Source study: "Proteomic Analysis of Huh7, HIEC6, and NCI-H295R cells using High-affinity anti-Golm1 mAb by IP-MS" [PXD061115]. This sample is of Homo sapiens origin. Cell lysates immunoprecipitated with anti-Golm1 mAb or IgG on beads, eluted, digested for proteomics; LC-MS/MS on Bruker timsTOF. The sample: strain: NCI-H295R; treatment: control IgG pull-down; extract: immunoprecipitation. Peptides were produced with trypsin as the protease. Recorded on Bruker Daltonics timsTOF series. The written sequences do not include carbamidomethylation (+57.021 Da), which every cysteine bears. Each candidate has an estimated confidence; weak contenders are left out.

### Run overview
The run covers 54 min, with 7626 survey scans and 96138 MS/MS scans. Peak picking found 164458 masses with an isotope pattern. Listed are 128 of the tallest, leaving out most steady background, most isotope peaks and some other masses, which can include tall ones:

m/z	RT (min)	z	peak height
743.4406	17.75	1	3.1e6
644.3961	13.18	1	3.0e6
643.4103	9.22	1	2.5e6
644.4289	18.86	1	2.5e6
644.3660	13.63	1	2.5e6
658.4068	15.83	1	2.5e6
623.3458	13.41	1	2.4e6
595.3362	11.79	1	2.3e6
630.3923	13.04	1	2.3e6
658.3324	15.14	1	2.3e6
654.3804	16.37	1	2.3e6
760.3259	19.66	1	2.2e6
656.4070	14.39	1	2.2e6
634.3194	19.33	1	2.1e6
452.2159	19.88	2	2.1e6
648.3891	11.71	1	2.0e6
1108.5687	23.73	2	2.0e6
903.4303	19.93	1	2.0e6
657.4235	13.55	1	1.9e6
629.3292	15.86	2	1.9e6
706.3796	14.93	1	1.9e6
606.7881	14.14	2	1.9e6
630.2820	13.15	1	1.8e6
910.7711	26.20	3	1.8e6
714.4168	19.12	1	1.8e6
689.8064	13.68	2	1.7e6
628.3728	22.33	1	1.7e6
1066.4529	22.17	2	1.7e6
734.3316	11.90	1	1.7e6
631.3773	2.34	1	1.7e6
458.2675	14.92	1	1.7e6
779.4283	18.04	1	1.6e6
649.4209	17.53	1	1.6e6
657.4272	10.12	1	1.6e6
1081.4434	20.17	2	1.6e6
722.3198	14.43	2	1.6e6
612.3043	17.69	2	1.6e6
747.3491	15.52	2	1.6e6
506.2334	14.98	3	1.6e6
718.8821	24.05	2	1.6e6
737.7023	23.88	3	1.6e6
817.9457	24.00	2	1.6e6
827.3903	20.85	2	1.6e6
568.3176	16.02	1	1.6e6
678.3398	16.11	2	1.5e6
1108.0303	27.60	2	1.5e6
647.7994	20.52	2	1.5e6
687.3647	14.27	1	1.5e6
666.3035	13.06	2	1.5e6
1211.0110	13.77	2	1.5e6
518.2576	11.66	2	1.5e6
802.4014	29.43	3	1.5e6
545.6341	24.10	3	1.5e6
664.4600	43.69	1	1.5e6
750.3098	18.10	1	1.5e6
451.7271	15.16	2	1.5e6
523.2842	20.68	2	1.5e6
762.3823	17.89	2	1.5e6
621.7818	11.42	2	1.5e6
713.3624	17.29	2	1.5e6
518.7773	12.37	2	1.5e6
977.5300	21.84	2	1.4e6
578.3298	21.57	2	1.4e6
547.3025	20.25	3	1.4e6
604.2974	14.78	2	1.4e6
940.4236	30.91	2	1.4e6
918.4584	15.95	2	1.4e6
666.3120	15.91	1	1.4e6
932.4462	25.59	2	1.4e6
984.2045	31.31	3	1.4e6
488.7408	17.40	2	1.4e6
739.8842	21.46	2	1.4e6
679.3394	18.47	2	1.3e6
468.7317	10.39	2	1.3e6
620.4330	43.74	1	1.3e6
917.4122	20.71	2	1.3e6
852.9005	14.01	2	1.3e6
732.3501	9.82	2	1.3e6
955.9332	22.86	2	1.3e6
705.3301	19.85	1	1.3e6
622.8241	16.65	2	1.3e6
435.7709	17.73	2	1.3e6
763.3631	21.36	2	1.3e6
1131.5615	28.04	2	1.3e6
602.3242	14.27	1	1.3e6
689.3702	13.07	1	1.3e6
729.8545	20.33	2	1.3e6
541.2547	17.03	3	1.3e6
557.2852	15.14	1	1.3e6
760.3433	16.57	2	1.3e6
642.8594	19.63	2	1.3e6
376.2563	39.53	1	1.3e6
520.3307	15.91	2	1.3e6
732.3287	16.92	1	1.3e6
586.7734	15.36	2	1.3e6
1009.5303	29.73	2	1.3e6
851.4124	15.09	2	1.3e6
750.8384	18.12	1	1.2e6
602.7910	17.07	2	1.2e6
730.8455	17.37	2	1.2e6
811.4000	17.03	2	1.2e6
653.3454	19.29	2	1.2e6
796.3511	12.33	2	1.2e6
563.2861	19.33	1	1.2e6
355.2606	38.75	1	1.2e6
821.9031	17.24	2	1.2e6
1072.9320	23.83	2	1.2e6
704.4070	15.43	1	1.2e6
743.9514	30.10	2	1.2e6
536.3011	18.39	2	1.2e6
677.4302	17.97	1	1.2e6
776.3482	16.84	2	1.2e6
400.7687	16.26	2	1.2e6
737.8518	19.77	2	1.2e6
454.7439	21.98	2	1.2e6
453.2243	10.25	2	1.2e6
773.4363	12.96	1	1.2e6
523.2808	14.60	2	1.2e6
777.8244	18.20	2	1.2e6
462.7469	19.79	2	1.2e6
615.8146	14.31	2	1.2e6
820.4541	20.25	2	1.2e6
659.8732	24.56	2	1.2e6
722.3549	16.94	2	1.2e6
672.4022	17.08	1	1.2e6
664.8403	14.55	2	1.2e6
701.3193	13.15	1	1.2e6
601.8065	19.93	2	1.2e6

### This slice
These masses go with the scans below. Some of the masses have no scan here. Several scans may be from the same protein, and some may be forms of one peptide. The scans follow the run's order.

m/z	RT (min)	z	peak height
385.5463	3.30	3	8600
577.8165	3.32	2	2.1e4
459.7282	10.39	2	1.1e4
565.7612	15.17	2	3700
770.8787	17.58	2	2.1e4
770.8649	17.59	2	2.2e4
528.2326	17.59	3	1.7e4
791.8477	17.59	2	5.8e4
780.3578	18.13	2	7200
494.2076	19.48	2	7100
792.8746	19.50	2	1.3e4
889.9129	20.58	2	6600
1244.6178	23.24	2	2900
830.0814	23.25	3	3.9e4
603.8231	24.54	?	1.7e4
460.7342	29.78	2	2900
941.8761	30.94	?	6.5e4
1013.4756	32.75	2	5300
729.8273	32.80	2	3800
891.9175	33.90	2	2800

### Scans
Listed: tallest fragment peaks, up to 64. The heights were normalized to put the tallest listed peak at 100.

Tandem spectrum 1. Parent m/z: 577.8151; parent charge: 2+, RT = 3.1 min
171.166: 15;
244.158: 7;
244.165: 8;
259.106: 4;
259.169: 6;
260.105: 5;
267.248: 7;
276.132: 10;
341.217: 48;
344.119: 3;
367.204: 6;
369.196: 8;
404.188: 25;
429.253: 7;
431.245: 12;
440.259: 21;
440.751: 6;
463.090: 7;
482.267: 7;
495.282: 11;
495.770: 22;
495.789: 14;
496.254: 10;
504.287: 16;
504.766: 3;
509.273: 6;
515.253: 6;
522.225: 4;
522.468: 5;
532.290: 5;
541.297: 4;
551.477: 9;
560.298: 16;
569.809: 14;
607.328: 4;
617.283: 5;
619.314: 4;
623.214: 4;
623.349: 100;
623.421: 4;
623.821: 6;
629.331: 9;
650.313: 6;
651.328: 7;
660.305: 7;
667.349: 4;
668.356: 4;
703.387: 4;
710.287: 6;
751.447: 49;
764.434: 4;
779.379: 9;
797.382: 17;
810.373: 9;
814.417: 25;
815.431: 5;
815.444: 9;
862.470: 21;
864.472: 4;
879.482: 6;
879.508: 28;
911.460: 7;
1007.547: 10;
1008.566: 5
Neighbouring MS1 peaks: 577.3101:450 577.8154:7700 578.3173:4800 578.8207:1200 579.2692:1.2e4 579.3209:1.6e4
Possible sequences:
  FQQKPGQPPK - 0.99
Fragment assignments: 244.165 -> y2 | 259.106 -> b2-NH3 | 276.132 -> b2 | 341.217 -> y3 | 404.188 -> b3 | 440.259 -> y8²⁺ | 482.267 -> QQKP internal | 495.770 -> b9-H2O²⁺ | 496.254 -> b9-NH3²⁺ | 504.287 -> y9²⁺ | 504.766 -> b9²⁺ | 509.273 -> y5-NH3 | 515.253 -> b4-NH3 | 532.290 -> b4 | 623.349 -> y6 | 629.331 -> b5 | 668.356 -> b6-H2O | 751.447 -> y7 | 797.382 -> b7-NH3 | 814.417 -> b7 | 862.470 -> y8-NH3 | 879.508 -> y8 | 911.460 -> b8 | 1007.547 -> y9

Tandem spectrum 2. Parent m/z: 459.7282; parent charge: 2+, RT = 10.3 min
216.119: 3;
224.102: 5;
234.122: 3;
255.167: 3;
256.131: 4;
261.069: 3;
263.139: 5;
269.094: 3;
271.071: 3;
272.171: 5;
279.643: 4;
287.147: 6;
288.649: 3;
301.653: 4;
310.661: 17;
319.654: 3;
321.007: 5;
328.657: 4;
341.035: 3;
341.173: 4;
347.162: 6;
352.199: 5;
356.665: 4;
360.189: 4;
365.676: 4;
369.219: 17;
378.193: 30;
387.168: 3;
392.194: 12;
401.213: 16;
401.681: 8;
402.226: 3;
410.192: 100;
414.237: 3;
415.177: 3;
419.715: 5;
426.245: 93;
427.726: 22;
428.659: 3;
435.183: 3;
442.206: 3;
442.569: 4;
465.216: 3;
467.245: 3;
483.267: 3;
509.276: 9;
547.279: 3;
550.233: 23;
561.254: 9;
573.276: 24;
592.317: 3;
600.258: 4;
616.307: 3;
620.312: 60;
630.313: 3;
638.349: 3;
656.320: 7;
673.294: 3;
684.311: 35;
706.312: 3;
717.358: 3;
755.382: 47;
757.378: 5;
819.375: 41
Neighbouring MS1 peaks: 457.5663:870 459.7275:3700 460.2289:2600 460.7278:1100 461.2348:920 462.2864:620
Possible sequences:
  VYT[-18.0106]M[+15.9949]GPPR - 0.90
Fragment assignments: 263.139 -> b2 | 272.171 -> y2 | 287.147 -> y5²⁺ | 319.654 -> y6-H2O²⁺ | 328.657 -> y6²⁺ | 352.199 -> y3-NH3 | 369.219 -> y3 | 378.193 -> y7-CH4SO²⁺ | 401.681 -> y7-NH3²⁺ | 410.192 -> y7²⁺ | 426.245 -> y4 | 427.726 -> p-CH4SO²⁺ | 550.233 -> b5 | 573.276 -> y5 | 592.317 -> y6-CH4SO | 656.320 -> y6 | 755.382 -> y7-CH4SO | 819.375 -> y7

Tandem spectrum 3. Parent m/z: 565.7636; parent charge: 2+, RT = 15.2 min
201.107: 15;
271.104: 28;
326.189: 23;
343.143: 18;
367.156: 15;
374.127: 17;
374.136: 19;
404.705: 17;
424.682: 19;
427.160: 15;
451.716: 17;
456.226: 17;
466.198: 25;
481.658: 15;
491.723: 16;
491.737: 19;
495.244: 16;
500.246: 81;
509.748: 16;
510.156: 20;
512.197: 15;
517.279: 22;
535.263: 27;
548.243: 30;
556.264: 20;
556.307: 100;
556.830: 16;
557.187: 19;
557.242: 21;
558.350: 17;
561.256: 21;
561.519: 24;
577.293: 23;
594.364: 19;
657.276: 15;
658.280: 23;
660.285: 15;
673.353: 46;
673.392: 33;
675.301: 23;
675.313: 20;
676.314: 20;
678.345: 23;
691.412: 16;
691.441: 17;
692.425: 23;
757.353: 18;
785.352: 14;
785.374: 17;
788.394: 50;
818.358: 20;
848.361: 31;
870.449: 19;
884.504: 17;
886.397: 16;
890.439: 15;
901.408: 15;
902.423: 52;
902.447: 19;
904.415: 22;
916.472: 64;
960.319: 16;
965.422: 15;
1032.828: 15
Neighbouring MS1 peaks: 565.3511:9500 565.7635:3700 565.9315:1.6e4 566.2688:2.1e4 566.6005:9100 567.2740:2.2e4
Possible sequences:
  MPNLNEEQR - 0.99
From: Immunoglobulin G-binding protein A (spa, P38507, Staphylococcus aureus), a common contaminant
Fragment assignments: 201.107 -> a2 | 343.143 -> b3 | 451.716 -> y7²⁺ | 456.226 -> b4 | 491.737 -> y8-NH3²⁺ | 500.246 -> y8²⁺ | 557.242 -> p-NH3²⁺ | 561.256 -> y4 | 658.280 -> y5-NH3 | 675.301 -> y5 | 788.394 -> y6 | 902.423 -> y7

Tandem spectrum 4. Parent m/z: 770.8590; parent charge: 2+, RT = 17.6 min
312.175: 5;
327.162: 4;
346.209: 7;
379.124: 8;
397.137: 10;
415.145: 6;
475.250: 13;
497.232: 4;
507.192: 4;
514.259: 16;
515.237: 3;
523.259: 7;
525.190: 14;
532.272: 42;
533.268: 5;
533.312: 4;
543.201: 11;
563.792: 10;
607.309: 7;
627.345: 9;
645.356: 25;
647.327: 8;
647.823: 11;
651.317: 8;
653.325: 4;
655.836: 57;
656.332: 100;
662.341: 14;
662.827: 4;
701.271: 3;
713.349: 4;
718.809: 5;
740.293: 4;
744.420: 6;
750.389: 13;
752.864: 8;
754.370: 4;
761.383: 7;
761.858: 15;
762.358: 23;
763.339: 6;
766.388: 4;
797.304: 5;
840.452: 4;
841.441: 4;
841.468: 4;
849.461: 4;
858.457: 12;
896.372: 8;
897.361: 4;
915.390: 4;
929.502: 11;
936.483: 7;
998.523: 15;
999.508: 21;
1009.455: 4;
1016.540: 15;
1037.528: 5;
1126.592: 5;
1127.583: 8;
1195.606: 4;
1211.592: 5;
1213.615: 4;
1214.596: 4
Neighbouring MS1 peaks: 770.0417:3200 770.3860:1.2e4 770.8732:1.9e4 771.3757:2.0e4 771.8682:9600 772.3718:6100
Possible sequences:
  DDPSQS[-18.0106]ANVLGEAQK - 0.80
  DDPS[-18.0106]QSANVLGEAQK - 0.05
Localization is not certain.
From: Immunoglobulin G-binding protein A (spa, P38507, Staphylococcus aureus), a common contaminant
Fragment assignments (first sequence): 346.209 -> y3 | 397.137 -> b4-H2O | 415.145 -> b4 | 475.250 -> y4 | 514.259 -> y5-H2O | 525.190 -> b5-H2O | 532.272 -> y5 | 543.201 -> b5 | 563.792 -> y11²⁺ | 607.309 -> y12²⁺ | 627.345 -> y6-H2O | 645.356 -> y6 | 647.327 -> y13-NH3²⁺ | 647.823 -> y13-NH3²⁺+i | 655.836 -> y13²⁺ | 713.349 -> y14²⁺ | 744.420 -> y7 | 761.858 -> p-H2O²⁺ | 762.358 -> p-NH3²⁺ | 797.304 -> b8 | 840.452 -> y8-H2O | 841.441 -> y8-NH3 | 858.457 -> y8 | 896.372 -> b9 | 929.502 -> y9 | 998.523 -> y10 | 1009.455 -> b10 | 1126.592 -> y11 | 1195.606 -> y12-H2O | 1213.615 -> y12

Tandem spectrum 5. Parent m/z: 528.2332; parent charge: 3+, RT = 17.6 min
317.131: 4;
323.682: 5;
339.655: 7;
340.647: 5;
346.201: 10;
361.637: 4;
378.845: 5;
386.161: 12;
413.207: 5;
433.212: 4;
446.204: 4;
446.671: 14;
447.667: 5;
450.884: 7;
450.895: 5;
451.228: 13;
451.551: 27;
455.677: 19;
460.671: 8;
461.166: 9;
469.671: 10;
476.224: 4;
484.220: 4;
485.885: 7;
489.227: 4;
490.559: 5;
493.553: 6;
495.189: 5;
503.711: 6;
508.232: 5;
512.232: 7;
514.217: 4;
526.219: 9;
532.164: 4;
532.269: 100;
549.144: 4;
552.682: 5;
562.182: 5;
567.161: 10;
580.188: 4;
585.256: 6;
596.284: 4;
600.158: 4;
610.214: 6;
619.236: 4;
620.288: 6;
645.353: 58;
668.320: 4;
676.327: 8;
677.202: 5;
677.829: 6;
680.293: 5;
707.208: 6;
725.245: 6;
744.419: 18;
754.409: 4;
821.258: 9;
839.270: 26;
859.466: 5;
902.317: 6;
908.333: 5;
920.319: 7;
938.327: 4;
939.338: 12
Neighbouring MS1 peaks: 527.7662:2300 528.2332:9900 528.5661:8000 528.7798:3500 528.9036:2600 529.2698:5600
Possible sequences:
  DDPSQSANVLGEAQK, carrying an aluminium ion in place of three protons (+23.958 Da) at an undetermined site - 0.40
From: Immunoglobulin G-binding protein A (spa, P38507, Staphylococcus aureus), a common contaminant, if the peptide is right
Fragment assignments: 346.201 -> y3 | 532.269 -> y5 | 549.144 -> b5-H2O | 567.161 -> b5 | 585.256 -> PSQSAN internal | 645.353 -> y6 | 707.208 -> b7-H2O | 744.419 -> y7 | 821.258 -> b8-H2O | 839.270 -> b8 | 920.319 -> b9-H2O | 938.327 -> b9

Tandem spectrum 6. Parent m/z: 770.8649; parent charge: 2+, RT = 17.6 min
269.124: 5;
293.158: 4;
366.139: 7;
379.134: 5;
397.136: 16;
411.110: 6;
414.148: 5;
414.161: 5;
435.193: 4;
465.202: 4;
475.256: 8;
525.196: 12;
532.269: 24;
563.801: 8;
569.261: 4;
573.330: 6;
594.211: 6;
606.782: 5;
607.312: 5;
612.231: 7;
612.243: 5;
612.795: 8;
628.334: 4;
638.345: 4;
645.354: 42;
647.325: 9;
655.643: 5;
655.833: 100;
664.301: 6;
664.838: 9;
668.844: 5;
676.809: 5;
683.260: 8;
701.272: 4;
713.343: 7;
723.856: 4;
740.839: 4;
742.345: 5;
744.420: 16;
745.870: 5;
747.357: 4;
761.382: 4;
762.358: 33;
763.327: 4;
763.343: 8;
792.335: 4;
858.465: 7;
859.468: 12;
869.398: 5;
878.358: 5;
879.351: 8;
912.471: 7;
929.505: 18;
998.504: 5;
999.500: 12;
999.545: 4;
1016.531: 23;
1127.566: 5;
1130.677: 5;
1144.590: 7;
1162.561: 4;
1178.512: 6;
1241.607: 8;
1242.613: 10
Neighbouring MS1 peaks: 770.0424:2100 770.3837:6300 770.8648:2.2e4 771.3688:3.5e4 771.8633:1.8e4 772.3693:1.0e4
Possible sequences:
  DDPS[-18.0106]QSANVLGEAQK - 0.75
  DD[-18.0106]PSQSANVLGEAQK - 0.10
  D[-18.0106]DPSQSANVLGEAQK - 0.05
Localization is not certain.
From: Immunoglobulin G-binding protein A (spa, P38507, Staphylococcus aureus), a common contaminant
Fragment assignments (first sequence): 397.136 -> b4 | 475.256 -> y4 | 525.196 -> b5 | 532.269 -> y5 | 563.801 -> y11-H2O²⁺ | 594.211 -> b6-H2O | 607.312 -> y12²⁺ | 612.231 -> b6 | 628.334 -> y6-NH3 | 645.354 -> y6 | 647.325 -> y13-NH3²⁺ | 655.833 -> y13²⁺ | 683.260 -> b7 | 713.343 -> y14²⁺ | 744.420 -> y7 | 762.358 -> p-NH3²⁺ | 858.465 -> y8 | 878.358 -> b9-H2O | 879.351 -> b9-NH3 | 912.471 -> y9-NH3 | 929.505 -> y9 | 999.500 -> y10-NH3 | 1016.531 -> y10 | 1127.566 -> y11-NH3 | 1144.590 -> y11 | 1178.512 -> b12-NH3

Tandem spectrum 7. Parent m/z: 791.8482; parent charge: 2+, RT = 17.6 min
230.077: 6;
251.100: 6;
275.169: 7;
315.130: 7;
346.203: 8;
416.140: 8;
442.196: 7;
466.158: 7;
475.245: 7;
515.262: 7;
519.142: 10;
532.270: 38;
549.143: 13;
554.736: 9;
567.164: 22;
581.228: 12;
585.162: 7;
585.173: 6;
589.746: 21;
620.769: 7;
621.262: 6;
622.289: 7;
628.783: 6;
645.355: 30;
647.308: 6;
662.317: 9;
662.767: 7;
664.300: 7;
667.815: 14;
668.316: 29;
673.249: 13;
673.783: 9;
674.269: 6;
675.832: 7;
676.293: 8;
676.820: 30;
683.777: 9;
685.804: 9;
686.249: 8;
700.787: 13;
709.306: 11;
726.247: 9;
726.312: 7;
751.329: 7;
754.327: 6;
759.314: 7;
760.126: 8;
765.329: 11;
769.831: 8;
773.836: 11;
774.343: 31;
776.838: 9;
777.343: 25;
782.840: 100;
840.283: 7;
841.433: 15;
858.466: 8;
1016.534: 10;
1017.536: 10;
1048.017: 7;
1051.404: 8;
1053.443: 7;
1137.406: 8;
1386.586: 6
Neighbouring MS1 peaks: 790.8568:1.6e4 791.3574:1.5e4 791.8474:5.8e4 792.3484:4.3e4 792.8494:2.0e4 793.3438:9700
Possible sequences:
  DDPSQSANVLGEAQK and an aluminium ion in place of three protons (+23.958 Da), position not fixed by the fragments - 0.90
From: Immunoglobulin G-binding protein A (spa, P38507, Staphylococcus aureus), a common contaminant
Fragment assignments: 275.169 -> y2 | 346.203 -> y3 | 475.245 -> y4 | 532.270 -> y5 | 549.143 -> b5-H2O | 567.164 -> b5 | 645.355 -> y6 | 782.840 -> p-H2O²⁺ | 841.433 -> y8-NH3 | 858.466 -> y8 | 1016.534 -> y10 | 1017.536 -> y10+i

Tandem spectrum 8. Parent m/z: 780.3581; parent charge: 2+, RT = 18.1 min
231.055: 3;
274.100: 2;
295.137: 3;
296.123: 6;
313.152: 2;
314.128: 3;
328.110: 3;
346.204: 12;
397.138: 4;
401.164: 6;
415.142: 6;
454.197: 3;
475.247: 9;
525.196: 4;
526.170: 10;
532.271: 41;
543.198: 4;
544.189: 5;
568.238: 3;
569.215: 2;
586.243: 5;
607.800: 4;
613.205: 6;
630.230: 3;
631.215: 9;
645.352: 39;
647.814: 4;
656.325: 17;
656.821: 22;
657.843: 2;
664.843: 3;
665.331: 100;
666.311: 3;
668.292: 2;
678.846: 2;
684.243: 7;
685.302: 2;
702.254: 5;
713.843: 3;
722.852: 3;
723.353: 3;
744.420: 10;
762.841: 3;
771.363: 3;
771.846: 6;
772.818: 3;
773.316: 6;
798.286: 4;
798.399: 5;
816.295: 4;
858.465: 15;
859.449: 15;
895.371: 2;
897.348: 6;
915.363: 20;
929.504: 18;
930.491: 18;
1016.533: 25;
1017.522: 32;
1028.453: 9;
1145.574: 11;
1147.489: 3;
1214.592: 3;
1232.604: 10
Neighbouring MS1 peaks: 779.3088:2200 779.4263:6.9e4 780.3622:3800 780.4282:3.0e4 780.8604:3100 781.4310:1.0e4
Relative to scan 7, this peptide measures about 22.98 Da lighter. Recurring here: scan 7's y3, y4, y5, y6, y8 and y10. Moved by the same mass: scan 7's b5 to 544.189.
Possible sequences:
  DDPSQ[+0.9840]SANVLGEAQK - 0.98
From: Immunoglobulin G-binding protein A (spa, P38507, Staphylococcus aureus), a common contaminant
Fragment assignments: 328.110 -> b3 | 346.204 -> y3 | 397.138 -> b4-H2O | 401.164 -> PSQ[+0.9840]S internal | 415.142 -> b4 | 475.247 -> y4 | 526.170 -> b5-H2O | 532.271 -> y5 | 544.189 -> b5 | 586.243 -> PSQ[+0.9840]SAN internal | 607.800 -> y12-H2O²⁺ | 613.205 -> b6-H2O | 631.215 -> b6 | 645.352 -> y6 | 656.325 -> y13-H2O²⁺ | 656.821 -> y13-NH3²⁺ | 665.331 -> y13²⁺ | 684.243 -> b7-H2O | 702.254 -> b7 | 713.843 -> y14-H2O²⁺ | 722.852 -> y14²⁺ | 723.353 -> y14²⁺+i | 744.420 -> y7 | 771.363 -> p-H2O²⁺ | 771.846 -> p-NH3²⁺ | 798.286 -> b8-H2O | 816.295 -> b8 | 858.465 -> y8 | 897.348 -> b9-H2O | 915.363 -> b9 | 929.504 -> y9 | 1016.533 -> y10 | 1028.453 -> b10 | 1145.574 -> y11 | 1214.592 -> y12-H2O | 1232.604 -> y12

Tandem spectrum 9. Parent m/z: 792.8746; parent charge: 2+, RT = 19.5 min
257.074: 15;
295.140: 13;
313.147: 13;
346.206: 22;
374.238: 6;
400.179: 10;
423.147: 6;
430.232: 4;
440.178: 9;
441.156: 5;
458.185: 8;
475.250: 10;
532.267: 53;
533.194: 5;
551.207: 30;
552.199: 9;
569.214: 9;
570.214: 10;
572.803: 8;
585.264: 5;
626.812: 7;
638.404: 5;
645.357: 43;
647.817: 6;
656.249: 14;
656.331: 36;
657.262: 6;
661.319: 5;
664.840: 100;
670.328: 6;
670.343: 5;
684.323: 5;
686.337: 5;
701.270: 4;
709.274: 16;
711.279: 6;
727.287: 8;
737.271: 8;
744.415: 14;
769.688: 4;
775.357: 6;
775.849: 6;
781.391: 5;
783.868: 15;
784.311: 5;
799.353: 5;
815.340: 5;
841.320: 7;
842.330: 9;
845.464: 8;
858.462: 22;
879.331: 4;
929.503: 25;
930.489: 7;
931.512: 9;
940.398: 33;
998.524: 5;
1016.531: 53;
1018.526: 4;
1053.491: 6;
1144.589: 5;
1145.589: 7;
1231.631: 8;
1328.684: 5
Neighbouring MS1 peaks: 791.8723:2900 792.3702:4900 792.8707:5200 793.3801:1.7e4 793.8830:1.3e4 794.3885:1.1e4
Compared with scan 7, the neutral mass is about 2.05 Da heavier. The peaks in common include that scan's y3, y4, y5, y6, y8 and y10. Shifted by that mass: that scan's b5 to 569.214.
Possible sequences:
  [+26.0157]-DDPSQSANVLGEAQK - 0.85
From: Immunoglobulin G-binding protein A (spa, P38507, Staphylococcus aureus), a common contaminant
Fragment assignments: 257.074 -> b2 | 295.140 -> PSQ-H2O internal | 313.147 -> PSQ internal | 346.206 -> y3 | 400.179 -> PSQS internal | 423.147 -> b4-H2O | 441.156 -> b4 | 475.250 -> y4 | 532.267 -> y5 | 551.207 -> b5-H2O | 552.199 -> b5-NH3 | 569.214 -> b5 | 572.803 -> y11²⁺ | 645.357 -> y6 | 656.249 -> b6 | 656.331 -> y13-NH3²⁺ | 664.840 -> y13²⁺ | 709.274 -> b7-H2O | 727.287 -> b7 | 744.415 -> y7 | 783.868 -> p-H2O²⁺ | 841.320 -> b8 | 858.462 -> y8 | 929.503 -> y9 | 940.398 -> b9 | 998.524 -> y10-H2O | 1016.531 -> y10 | 1053.491 -> b10 | 1144.589 -> y11 | 1145.589 -> y11+i | 1231.631 -> y12 | 1328.684 -> y13

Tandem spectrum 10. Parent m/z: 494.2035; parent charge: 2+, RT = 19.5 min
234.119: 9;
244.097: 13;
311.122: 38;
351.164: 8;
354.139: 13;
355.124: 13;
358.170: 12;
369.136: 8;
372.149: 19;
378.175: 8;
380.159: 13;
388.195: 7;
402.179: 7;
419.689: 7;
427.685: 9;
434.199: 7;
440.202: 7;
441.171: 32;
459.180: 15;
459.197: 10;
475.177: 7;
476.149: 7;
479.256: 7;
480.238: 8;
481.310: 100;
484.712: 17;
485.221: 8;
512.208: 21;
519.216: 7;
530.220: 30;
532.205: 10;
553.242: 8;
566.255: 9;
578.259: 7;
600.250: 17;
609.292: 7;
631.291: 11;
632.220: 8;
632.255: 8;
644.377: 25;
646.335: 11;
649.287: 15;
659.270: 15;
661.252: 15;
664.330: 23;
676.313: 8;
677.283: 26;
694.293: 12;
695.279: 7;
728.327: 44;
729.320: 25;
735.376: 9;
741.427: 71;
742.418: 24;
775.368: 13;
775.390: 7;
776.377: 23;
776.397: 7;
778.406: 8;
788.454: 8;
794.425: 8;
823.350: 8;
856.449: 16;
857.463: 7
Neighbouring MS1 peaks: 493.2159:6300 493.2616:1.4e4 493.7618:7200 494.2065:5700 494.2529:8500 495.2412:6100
Possible sequences:
  DQQSAFYE - 0.98
From: Immunoglobulin G-binding protein A (spa, P38507, Staphylococcus aureus), a common contaminant
Fragment assignments: 311.122 -> y2 | 354.139 -> b3-H2O | 355.124 -> b3-NH3 | 372.149 -> b3 | 434.199 -> QSAF internal | 441.171 -> b4-H2O | 459.180 -> b4 | 512.208 -> b5-H2O | 530.220 -> b5 | 649.287 -> a6 | 659.270 -> b6-H2O | 677.283 -> b6

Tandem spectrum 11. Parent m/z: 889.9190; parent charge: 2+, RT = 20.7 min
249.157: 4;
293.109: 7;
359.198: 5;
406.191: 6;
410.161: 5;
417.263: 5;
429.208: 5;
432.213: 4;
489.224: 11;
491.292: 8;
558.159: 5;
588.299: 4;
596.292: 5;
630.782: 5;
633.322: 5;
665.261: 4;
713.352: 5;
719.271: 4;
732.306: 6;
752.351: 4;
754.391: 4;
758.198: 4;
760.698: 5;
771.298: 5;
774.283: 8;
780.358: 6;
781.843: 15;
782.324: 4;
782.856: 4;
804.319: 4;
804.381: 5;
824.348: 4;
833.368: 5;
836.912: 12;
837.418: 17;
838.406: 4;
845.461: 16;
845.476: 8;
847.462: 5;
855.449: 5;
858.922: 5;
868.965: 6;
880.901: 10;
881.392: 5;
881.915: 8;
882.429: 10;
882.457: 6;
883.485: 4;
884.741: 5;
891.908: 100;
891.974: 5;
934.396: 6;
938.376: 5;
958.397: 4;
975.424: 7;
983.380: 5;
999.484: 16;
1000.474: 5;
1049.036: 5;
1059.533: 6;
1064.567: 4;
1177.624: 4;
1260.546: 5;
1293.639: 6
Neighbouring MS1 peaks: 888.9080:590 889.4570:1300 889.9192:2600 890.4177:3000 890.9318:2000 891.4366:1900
Possible sequences:
  YEILNM[+15.9949]PNLNEEQR - 0.65
From: Immunoglobulin G-binding protein A (spa, P38507, Staphylococcus aureus), a common contaminant, if the peptide is right
Fragment assignments: 293.109 -> b2 | 406.191 -> b3 | 432.213 -> y3 | 630.782 -> y10²⁺ | 633.322 -> b5 | 780.358 -> b6 | 880.901 -> p-H2O²⁺ | 881.392 -> p-NH3²⁺ | 999.484 -> y8 | 1260.546 -> y10

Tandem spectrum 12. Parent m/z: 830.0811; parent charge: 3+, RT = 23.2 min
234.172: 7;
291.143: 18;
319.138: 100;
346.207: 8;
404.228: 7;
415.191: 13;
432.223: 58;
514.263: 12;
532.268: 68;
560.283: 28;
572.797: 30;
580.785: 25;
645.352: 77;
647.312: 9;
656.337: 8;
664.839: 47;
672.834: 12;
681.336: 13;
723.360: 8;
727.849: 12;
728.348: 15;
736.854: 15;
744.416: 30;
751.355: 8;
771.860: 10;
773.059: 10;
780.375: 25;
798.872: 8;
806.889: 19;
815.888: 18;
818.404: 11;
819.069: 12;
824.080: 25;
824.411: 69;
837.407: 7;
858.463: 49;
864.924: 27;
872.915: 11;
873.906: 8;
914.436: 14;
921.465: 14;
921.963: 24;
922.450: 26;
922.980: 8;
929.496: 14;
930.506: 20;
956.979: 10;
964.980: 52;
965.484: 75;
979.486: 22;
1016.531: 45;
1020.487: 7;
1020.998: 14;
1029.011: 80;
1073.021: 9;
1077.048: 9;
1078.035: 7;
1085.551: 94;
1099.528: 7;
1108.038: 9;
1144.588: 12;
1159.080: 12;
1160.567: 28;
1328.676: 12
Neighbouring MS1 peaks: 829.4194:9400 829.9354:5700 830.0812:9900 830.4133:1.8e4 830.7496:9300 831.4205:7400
Against scan 9, this peptide measures about 903.49 Da heavier. The peaks in common include scan 9's y7, y8, y9, y10, y11, y11²⁺, y13 and y13²⁺. Moved by the same mass: that scan's b2 to 1160.567 (b10 here).
Possible sequences:
  NGFIQSLK[+42.0106]DDPSQSANVLGEAQK - 0.99
From: Immunoglobulin G-binding protein A (spa, P38507, Staphylococcus aureus), a common contaminant
Fragment assignments: 291.143 -> a3 | 319.138 -> b3 | 346.207 -> y3 | 404.228 -> a4 | 415.191 -> b4-NH3 | 432.223 -> b4 | 514.263 -> y5-H2O | 532.268 -> y5 | 560.283 -> b5 | 572.797 -> y11²⁺ | 580.785 -> b10²⁺ | 645.352 -> y6 | 647.312 -> b6 | 656.337 -> y13-NH3²⁺ | 664.839 -> y13²⁺ | 672.834 -> b12²⁺ | 727.849 -> b13-H2O²⁺ | 728.348 -> b13-NH3²⁺ | 736.854 -> b13²⁺ | 744.416 -> y7 | 771.860 -> b14-NH3²⁺ | 773.059 -> y21³⁺ | 780.375 -> b14²⁺ | 806.889 -> b15-H2O²⁺ | 815.888 -> b15²⁺ | 824.080 -> p-H2O³⁺ | 824.411 -> p-NH3³⁺ | 858.463 -> y8 | 864.924 -> y16²⁺ | 872.915 -> b16²⁺ | 921.465 -> y17²⁺ | 921.963 -> y17²⁺+i | 922.450 -> b17²⁺ | 929.496 -> y9 | 930.506 -> b8 | 964.980 -> y18²⁺ | 965.484 -> y18²⁺+i | 1016.531 -> y10 | 1020.487 -> y19-NH3²⁺ | 1029.011 -> y19²⁺ | 1077.048 -> y20-NH3²⁺ | 1085.551 -> y20²⁺ | 1144.588 -> y11 | 1159.080 -> y21²⁺ | 1160.567 -> b10 | 1328.676 -> y13

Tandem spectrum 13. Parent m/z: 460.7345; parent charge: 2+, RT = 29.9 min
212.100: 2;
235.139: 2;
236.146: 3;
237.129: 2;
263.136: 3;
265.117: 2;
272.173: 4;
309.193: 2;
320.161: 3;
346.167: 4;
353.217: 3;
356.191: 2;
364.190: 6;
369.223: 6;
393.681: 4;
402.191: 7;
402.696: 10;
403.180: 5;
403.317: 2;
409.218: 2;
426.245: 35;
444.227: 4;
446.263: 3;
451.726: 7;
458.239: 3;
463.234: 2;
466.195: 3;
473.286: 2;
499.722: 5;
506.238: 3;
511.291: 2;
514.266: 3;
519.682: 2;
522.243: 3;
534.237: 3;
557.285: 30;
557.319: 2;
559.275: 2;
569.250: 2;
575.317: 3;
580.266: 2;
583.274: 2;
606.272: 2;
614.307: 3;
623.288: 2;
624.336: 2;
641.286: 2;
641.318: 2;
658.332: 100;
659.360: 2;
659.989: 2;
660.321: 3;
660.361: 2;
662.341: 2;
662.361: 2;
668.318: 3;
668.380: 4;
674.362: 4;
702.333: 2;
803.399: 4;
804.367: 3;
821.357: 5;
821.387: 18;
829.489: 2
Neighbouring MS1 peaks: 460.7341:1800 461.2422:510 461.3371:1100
Against scan 2, this peptide measures about 2.01 Da heavier. Shared peaks include scan 2's b2, y2, y3 and y4. Moved by the same mass: that scan's y6 to 658.332, y7 to 821.387.
Possible sequences:
  VYTMGPPR - 0.99
Fragment assignments: 263.136 -> b2 | 265.117 -> YT internal | 272.173 -> y2 | 364.190 -> b3 | 369.223 -> y3 | 402.191 -> y7-H2O²⁺ | 402.696 -> y7-NH3²⁺ | 409.218 -> y4-NH3 | 426.245 -> y4 | 451.726 -> p-H2O²⁺ | 534.237 -> b5-H2O | 557.285 -> y5 | 641.318 -> y6-NH3 | 658.332 -> y6 | 803.399 -> y7-H2O | 804.367 -> y7-NH3 | 821.387 -> y7

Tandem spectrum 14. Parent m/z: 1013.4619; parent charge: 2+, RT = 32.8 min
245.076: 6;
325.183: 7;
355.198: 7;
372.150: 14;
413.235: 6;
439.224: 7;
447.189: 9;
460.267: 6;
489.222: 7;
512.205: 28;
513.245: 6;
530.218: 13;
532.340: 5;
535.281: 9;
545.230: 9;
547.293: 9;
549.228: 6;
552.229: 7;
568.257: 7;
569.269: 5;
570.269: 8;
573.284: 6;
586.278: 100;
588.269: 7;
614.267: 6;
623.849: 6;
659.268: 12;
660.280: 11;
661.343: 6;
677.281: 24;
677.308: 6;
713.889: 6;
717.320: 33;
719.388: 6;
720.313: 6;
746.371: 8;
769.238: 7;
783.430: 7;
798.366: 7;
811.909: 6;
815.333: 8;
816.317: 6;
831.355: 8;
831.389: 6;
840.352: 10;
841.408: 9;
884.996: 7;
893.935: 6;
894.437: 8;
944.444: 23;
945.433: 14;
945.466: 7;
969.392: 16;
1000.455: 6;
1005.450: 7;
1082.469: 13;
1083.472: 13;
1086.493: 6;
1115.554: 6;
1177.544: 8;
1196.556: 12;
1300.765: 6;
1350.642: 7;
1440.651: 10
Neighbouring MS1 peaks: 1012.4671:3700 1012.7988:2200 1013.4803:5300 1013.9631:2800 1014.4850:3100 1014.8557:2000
Relative to scan 10, the neutral mass is about 1038.52 Da heavier. Shared peaks include scan 10's b3, b5 and b6.
Possible sequences:
  DQQSAFYEILNMPNLNE - 0.99
From: Immunoglobulin G-binding protein A (spa, P38507, Staphylococcus aureus), a common contaminant
Fragment assignments: 245.076 -> y2-NH3 | 325.183 -> PNL internal | 372.150 -> b3 | 439.224 -> PNLN internal | 489.222 -> y4 | 512.205 -> b5-H2O | 530.218 -> b5 | 586.278 -> y5 | 659.268 -> b6-H2O | 677.281 -> b6 | 717.320 -> y6 | 831.355 -> y7 | 840.352 -> b7 | 944.444 -> y8 | 969.392 -> b8 | 1082.469 -> b9 | 1083.472 -> b9+i | 1177.544 -> b10-H2O | 1440.651 -> b12

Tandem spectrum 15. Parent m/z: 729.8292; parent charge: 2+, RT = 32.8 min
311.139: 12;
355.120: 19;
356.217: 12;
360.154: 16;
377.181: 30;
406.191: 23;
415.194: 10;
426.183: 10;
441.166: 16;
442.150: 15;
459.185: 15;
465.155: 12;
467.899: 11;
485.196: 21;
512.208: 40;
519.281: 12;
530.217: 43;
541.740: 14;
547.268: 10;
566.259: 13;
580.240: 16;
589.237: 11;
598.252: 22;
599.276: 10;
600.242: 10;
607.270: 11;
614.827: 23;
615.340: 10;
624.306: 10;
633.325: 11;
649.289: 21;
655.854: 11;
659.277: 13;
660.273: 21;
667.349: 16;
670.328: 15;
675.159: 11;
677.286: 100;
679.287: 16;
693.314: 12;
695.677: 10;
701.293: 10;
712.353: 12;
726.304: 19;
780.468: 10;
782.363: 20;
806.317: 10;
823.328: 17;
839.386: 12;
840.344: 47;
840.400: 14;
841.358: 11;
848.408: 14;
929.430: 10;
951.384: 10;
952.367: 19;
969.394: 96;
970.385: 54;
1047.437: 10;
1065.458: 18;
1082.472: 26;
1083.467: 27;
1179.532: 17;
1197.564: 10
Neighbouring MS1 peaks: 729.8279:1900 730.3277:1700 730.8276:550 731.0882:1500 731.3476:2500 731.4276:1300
Compared with scan 10, this peptide measures about 471.25 Da heavier. The peaks in common include that scan's b4, b5 and b6. Moved by the same mass: scan 10's y2 to 782.363 (y6 here).
Possible sequences:
  DQQSAFYEILNM - 0.98
From: Immunoglobulin G-binding protein A (spa, P38507, Staphylococcus aureus), a common contaminant
Fragment assignments: 311.139 -> FY internal | 355.120 -> b3-NH3 | 356.217 -> EIL internal | 360.154 -> y3-NH3 | 377.181 -> y3 | 415.194 -> QQSA internal | 441.166 -> b4-H2O | 442.150 -> b4-NH3 | 459.185 -> b4 | 512.208 -> b5-H2O | 519.281 -> YEIL internal | 530.217 -> b5 | 649.289 -> a6 | 659.277 -> b6-H2O | 660.273 -> b6-NH3 | 677.286 -> b6 | 782.363 -> y6 | 823.328 -> b7-NH3 | 840.344 -> b7 | 929.430 -> y7 | 951.384 -> b8-H2O | 952.367 -> b8-NH3 | 969.394 -> b8 | 1065.458 -> b9-NH3 | 1082.472 -> b9 | 1083.467 -> b9+i | 1197.564 -> y10-H2O

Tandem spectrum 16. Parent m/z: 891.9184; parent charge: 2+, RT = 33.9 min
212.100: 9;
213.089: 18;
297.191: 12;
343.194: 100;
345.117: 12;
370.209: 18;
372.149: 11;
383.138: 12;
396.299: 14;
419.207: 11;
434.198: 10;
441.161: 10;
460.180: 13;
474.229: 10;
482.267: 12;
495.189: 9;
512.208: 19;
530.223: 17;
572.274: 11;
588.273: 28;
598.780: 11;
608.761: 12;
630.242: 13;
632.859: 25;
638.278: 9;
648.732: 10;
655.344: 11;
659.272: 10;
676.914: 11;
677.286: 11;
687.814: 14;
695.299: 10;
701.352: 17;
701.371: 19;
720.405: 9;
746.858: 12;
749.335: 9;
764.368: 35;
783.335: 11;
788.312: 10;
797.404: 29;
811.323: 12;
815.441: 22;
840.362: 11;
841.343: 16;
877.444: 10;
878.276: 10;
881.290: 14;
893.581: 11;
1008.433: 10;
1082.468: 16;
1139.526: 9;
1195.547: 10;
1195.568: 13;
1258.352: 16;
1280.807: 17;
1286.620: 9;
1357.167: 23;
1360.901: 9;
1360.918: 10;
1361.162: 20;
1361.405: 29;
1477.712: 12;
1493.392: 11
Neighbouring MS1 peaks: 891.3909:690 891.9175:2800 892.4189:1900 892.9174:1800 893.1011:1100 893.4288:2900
Against scan 14, the neutral mass is about 243.09 Da lighter. The peaks in common include scan 14's b3, b5, b6, b7 and b9. Moved by the same mass: scan 14's y5 to 343.194 (y3 here), y6 to 474.229 (y4 here), y7 to 588.273 (y5 here), y8 to 701.371 (y6 here).
Possible sequences:
  DQQSAFYEILNMPNL - 0.99
From: Immunoglobulin G-binding protein A (spa, P38507, Staphylococcus aureus), a common contaminant
Fragment assignments: 343.194 -> y3 | 372.149 -> b3 | 434.198 -> QSAF internal | 474.229 -> y4 | 512.208 -> b5-H2O | 530.223 -> b5 | 588.273 -> y5 | 659.272 -> b6-H2O | 677.286 -> b6 | 701.371 -> y6 | 797.404 -> y7-NH3 | 840.362 -> b7 | 1082.468 -> b9 | 1195.568 -> b10

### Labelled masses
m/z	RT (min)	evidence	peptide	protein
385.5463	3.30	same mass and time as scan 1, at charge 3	FQQKPGQPPK	-
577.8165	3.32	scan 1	FQQKPGQPPK	-
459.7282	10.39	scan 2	VYT[-18.0106]M[+15.9949]GPPR	-
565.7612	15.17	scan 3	MPNLNEEQR	spa of Staphylococcus aureus, a contaminant
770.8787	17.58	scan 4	DDPSQS[-18.0106]ANVLGEAQK (site uncertain)	spa of Staphylococcus aureus, a contaminant
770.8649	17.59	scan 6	DDPS[-18.0106]QSANVLGEAQK (site uncertain)	spa of Staphylococcus aureus, a contaminant
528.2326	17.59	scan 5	DDPSQSANVLGEAQK with an aluminium ion in place of three protons (+23.958 Da) (unlocalised) (only a guess)	spa of Staphylococcus aureus, a contaminant, if the peptide is right
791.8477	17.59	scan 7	DDPSQSANVLGEAQK with an aluminium ion in place of three protons (+23.958 Da); the site is not settled	spa of Staphylococcus aureus, a contaminant
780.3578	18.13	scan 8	DDPSQ[+0.9840]SANVLGEAQK	spa of Staphylococcus aureus, a contaminant
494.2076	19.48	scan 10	DQQSAFYE	spa of Staphylococcus aureus, a contaminant
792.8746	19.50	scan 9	[+26.0157]-DDPSQSANVLGEAQK	spa of Staphylococcus aureus, a contaminant
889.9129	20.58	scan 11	YEILNM[+15.9949]PNLNEEQR (uncertain)	spa of Staphylococcus aureus, a contaminant, if the peptide is right
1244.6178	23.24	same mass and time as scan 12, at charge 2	NGFIQSLK[+42.0106]DDPSQSANVLGEAQK	spa of Staphylococcus aureus, a contaminant
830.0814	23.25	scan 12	NGFIQSLK[+42.0106]DDPSQSANVLGEAQK	spa of Staphylococcus aureus, a contaminant
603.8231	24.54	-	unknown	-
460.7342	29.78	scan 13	VYTMGPPR	-
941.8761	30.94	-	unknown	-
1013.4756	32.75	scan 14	DQQSAFYEILNMPNLNE	spa of Staphylococcus aureus, a contaminant
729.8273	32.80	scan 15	DQQSAFYEILNM	spa of Staphylococcus aureus, a contaminant
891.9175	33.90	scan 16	DQQSAFYEILNMPNL	spa of Staphylococcus aureus, a contaminant

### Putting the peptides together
- Scans 3, 4, 6, 7, 8, 9, 10, 12, 14, 15 and 16: 7 peptides of Immunoglobulin G-binding protein A (spa, P38507, Staphylococcus aureus), a common contaminant. These scans cover residues 62-84 and 103-122 of its 508 residues. Scans 5 and 11 may belong here too.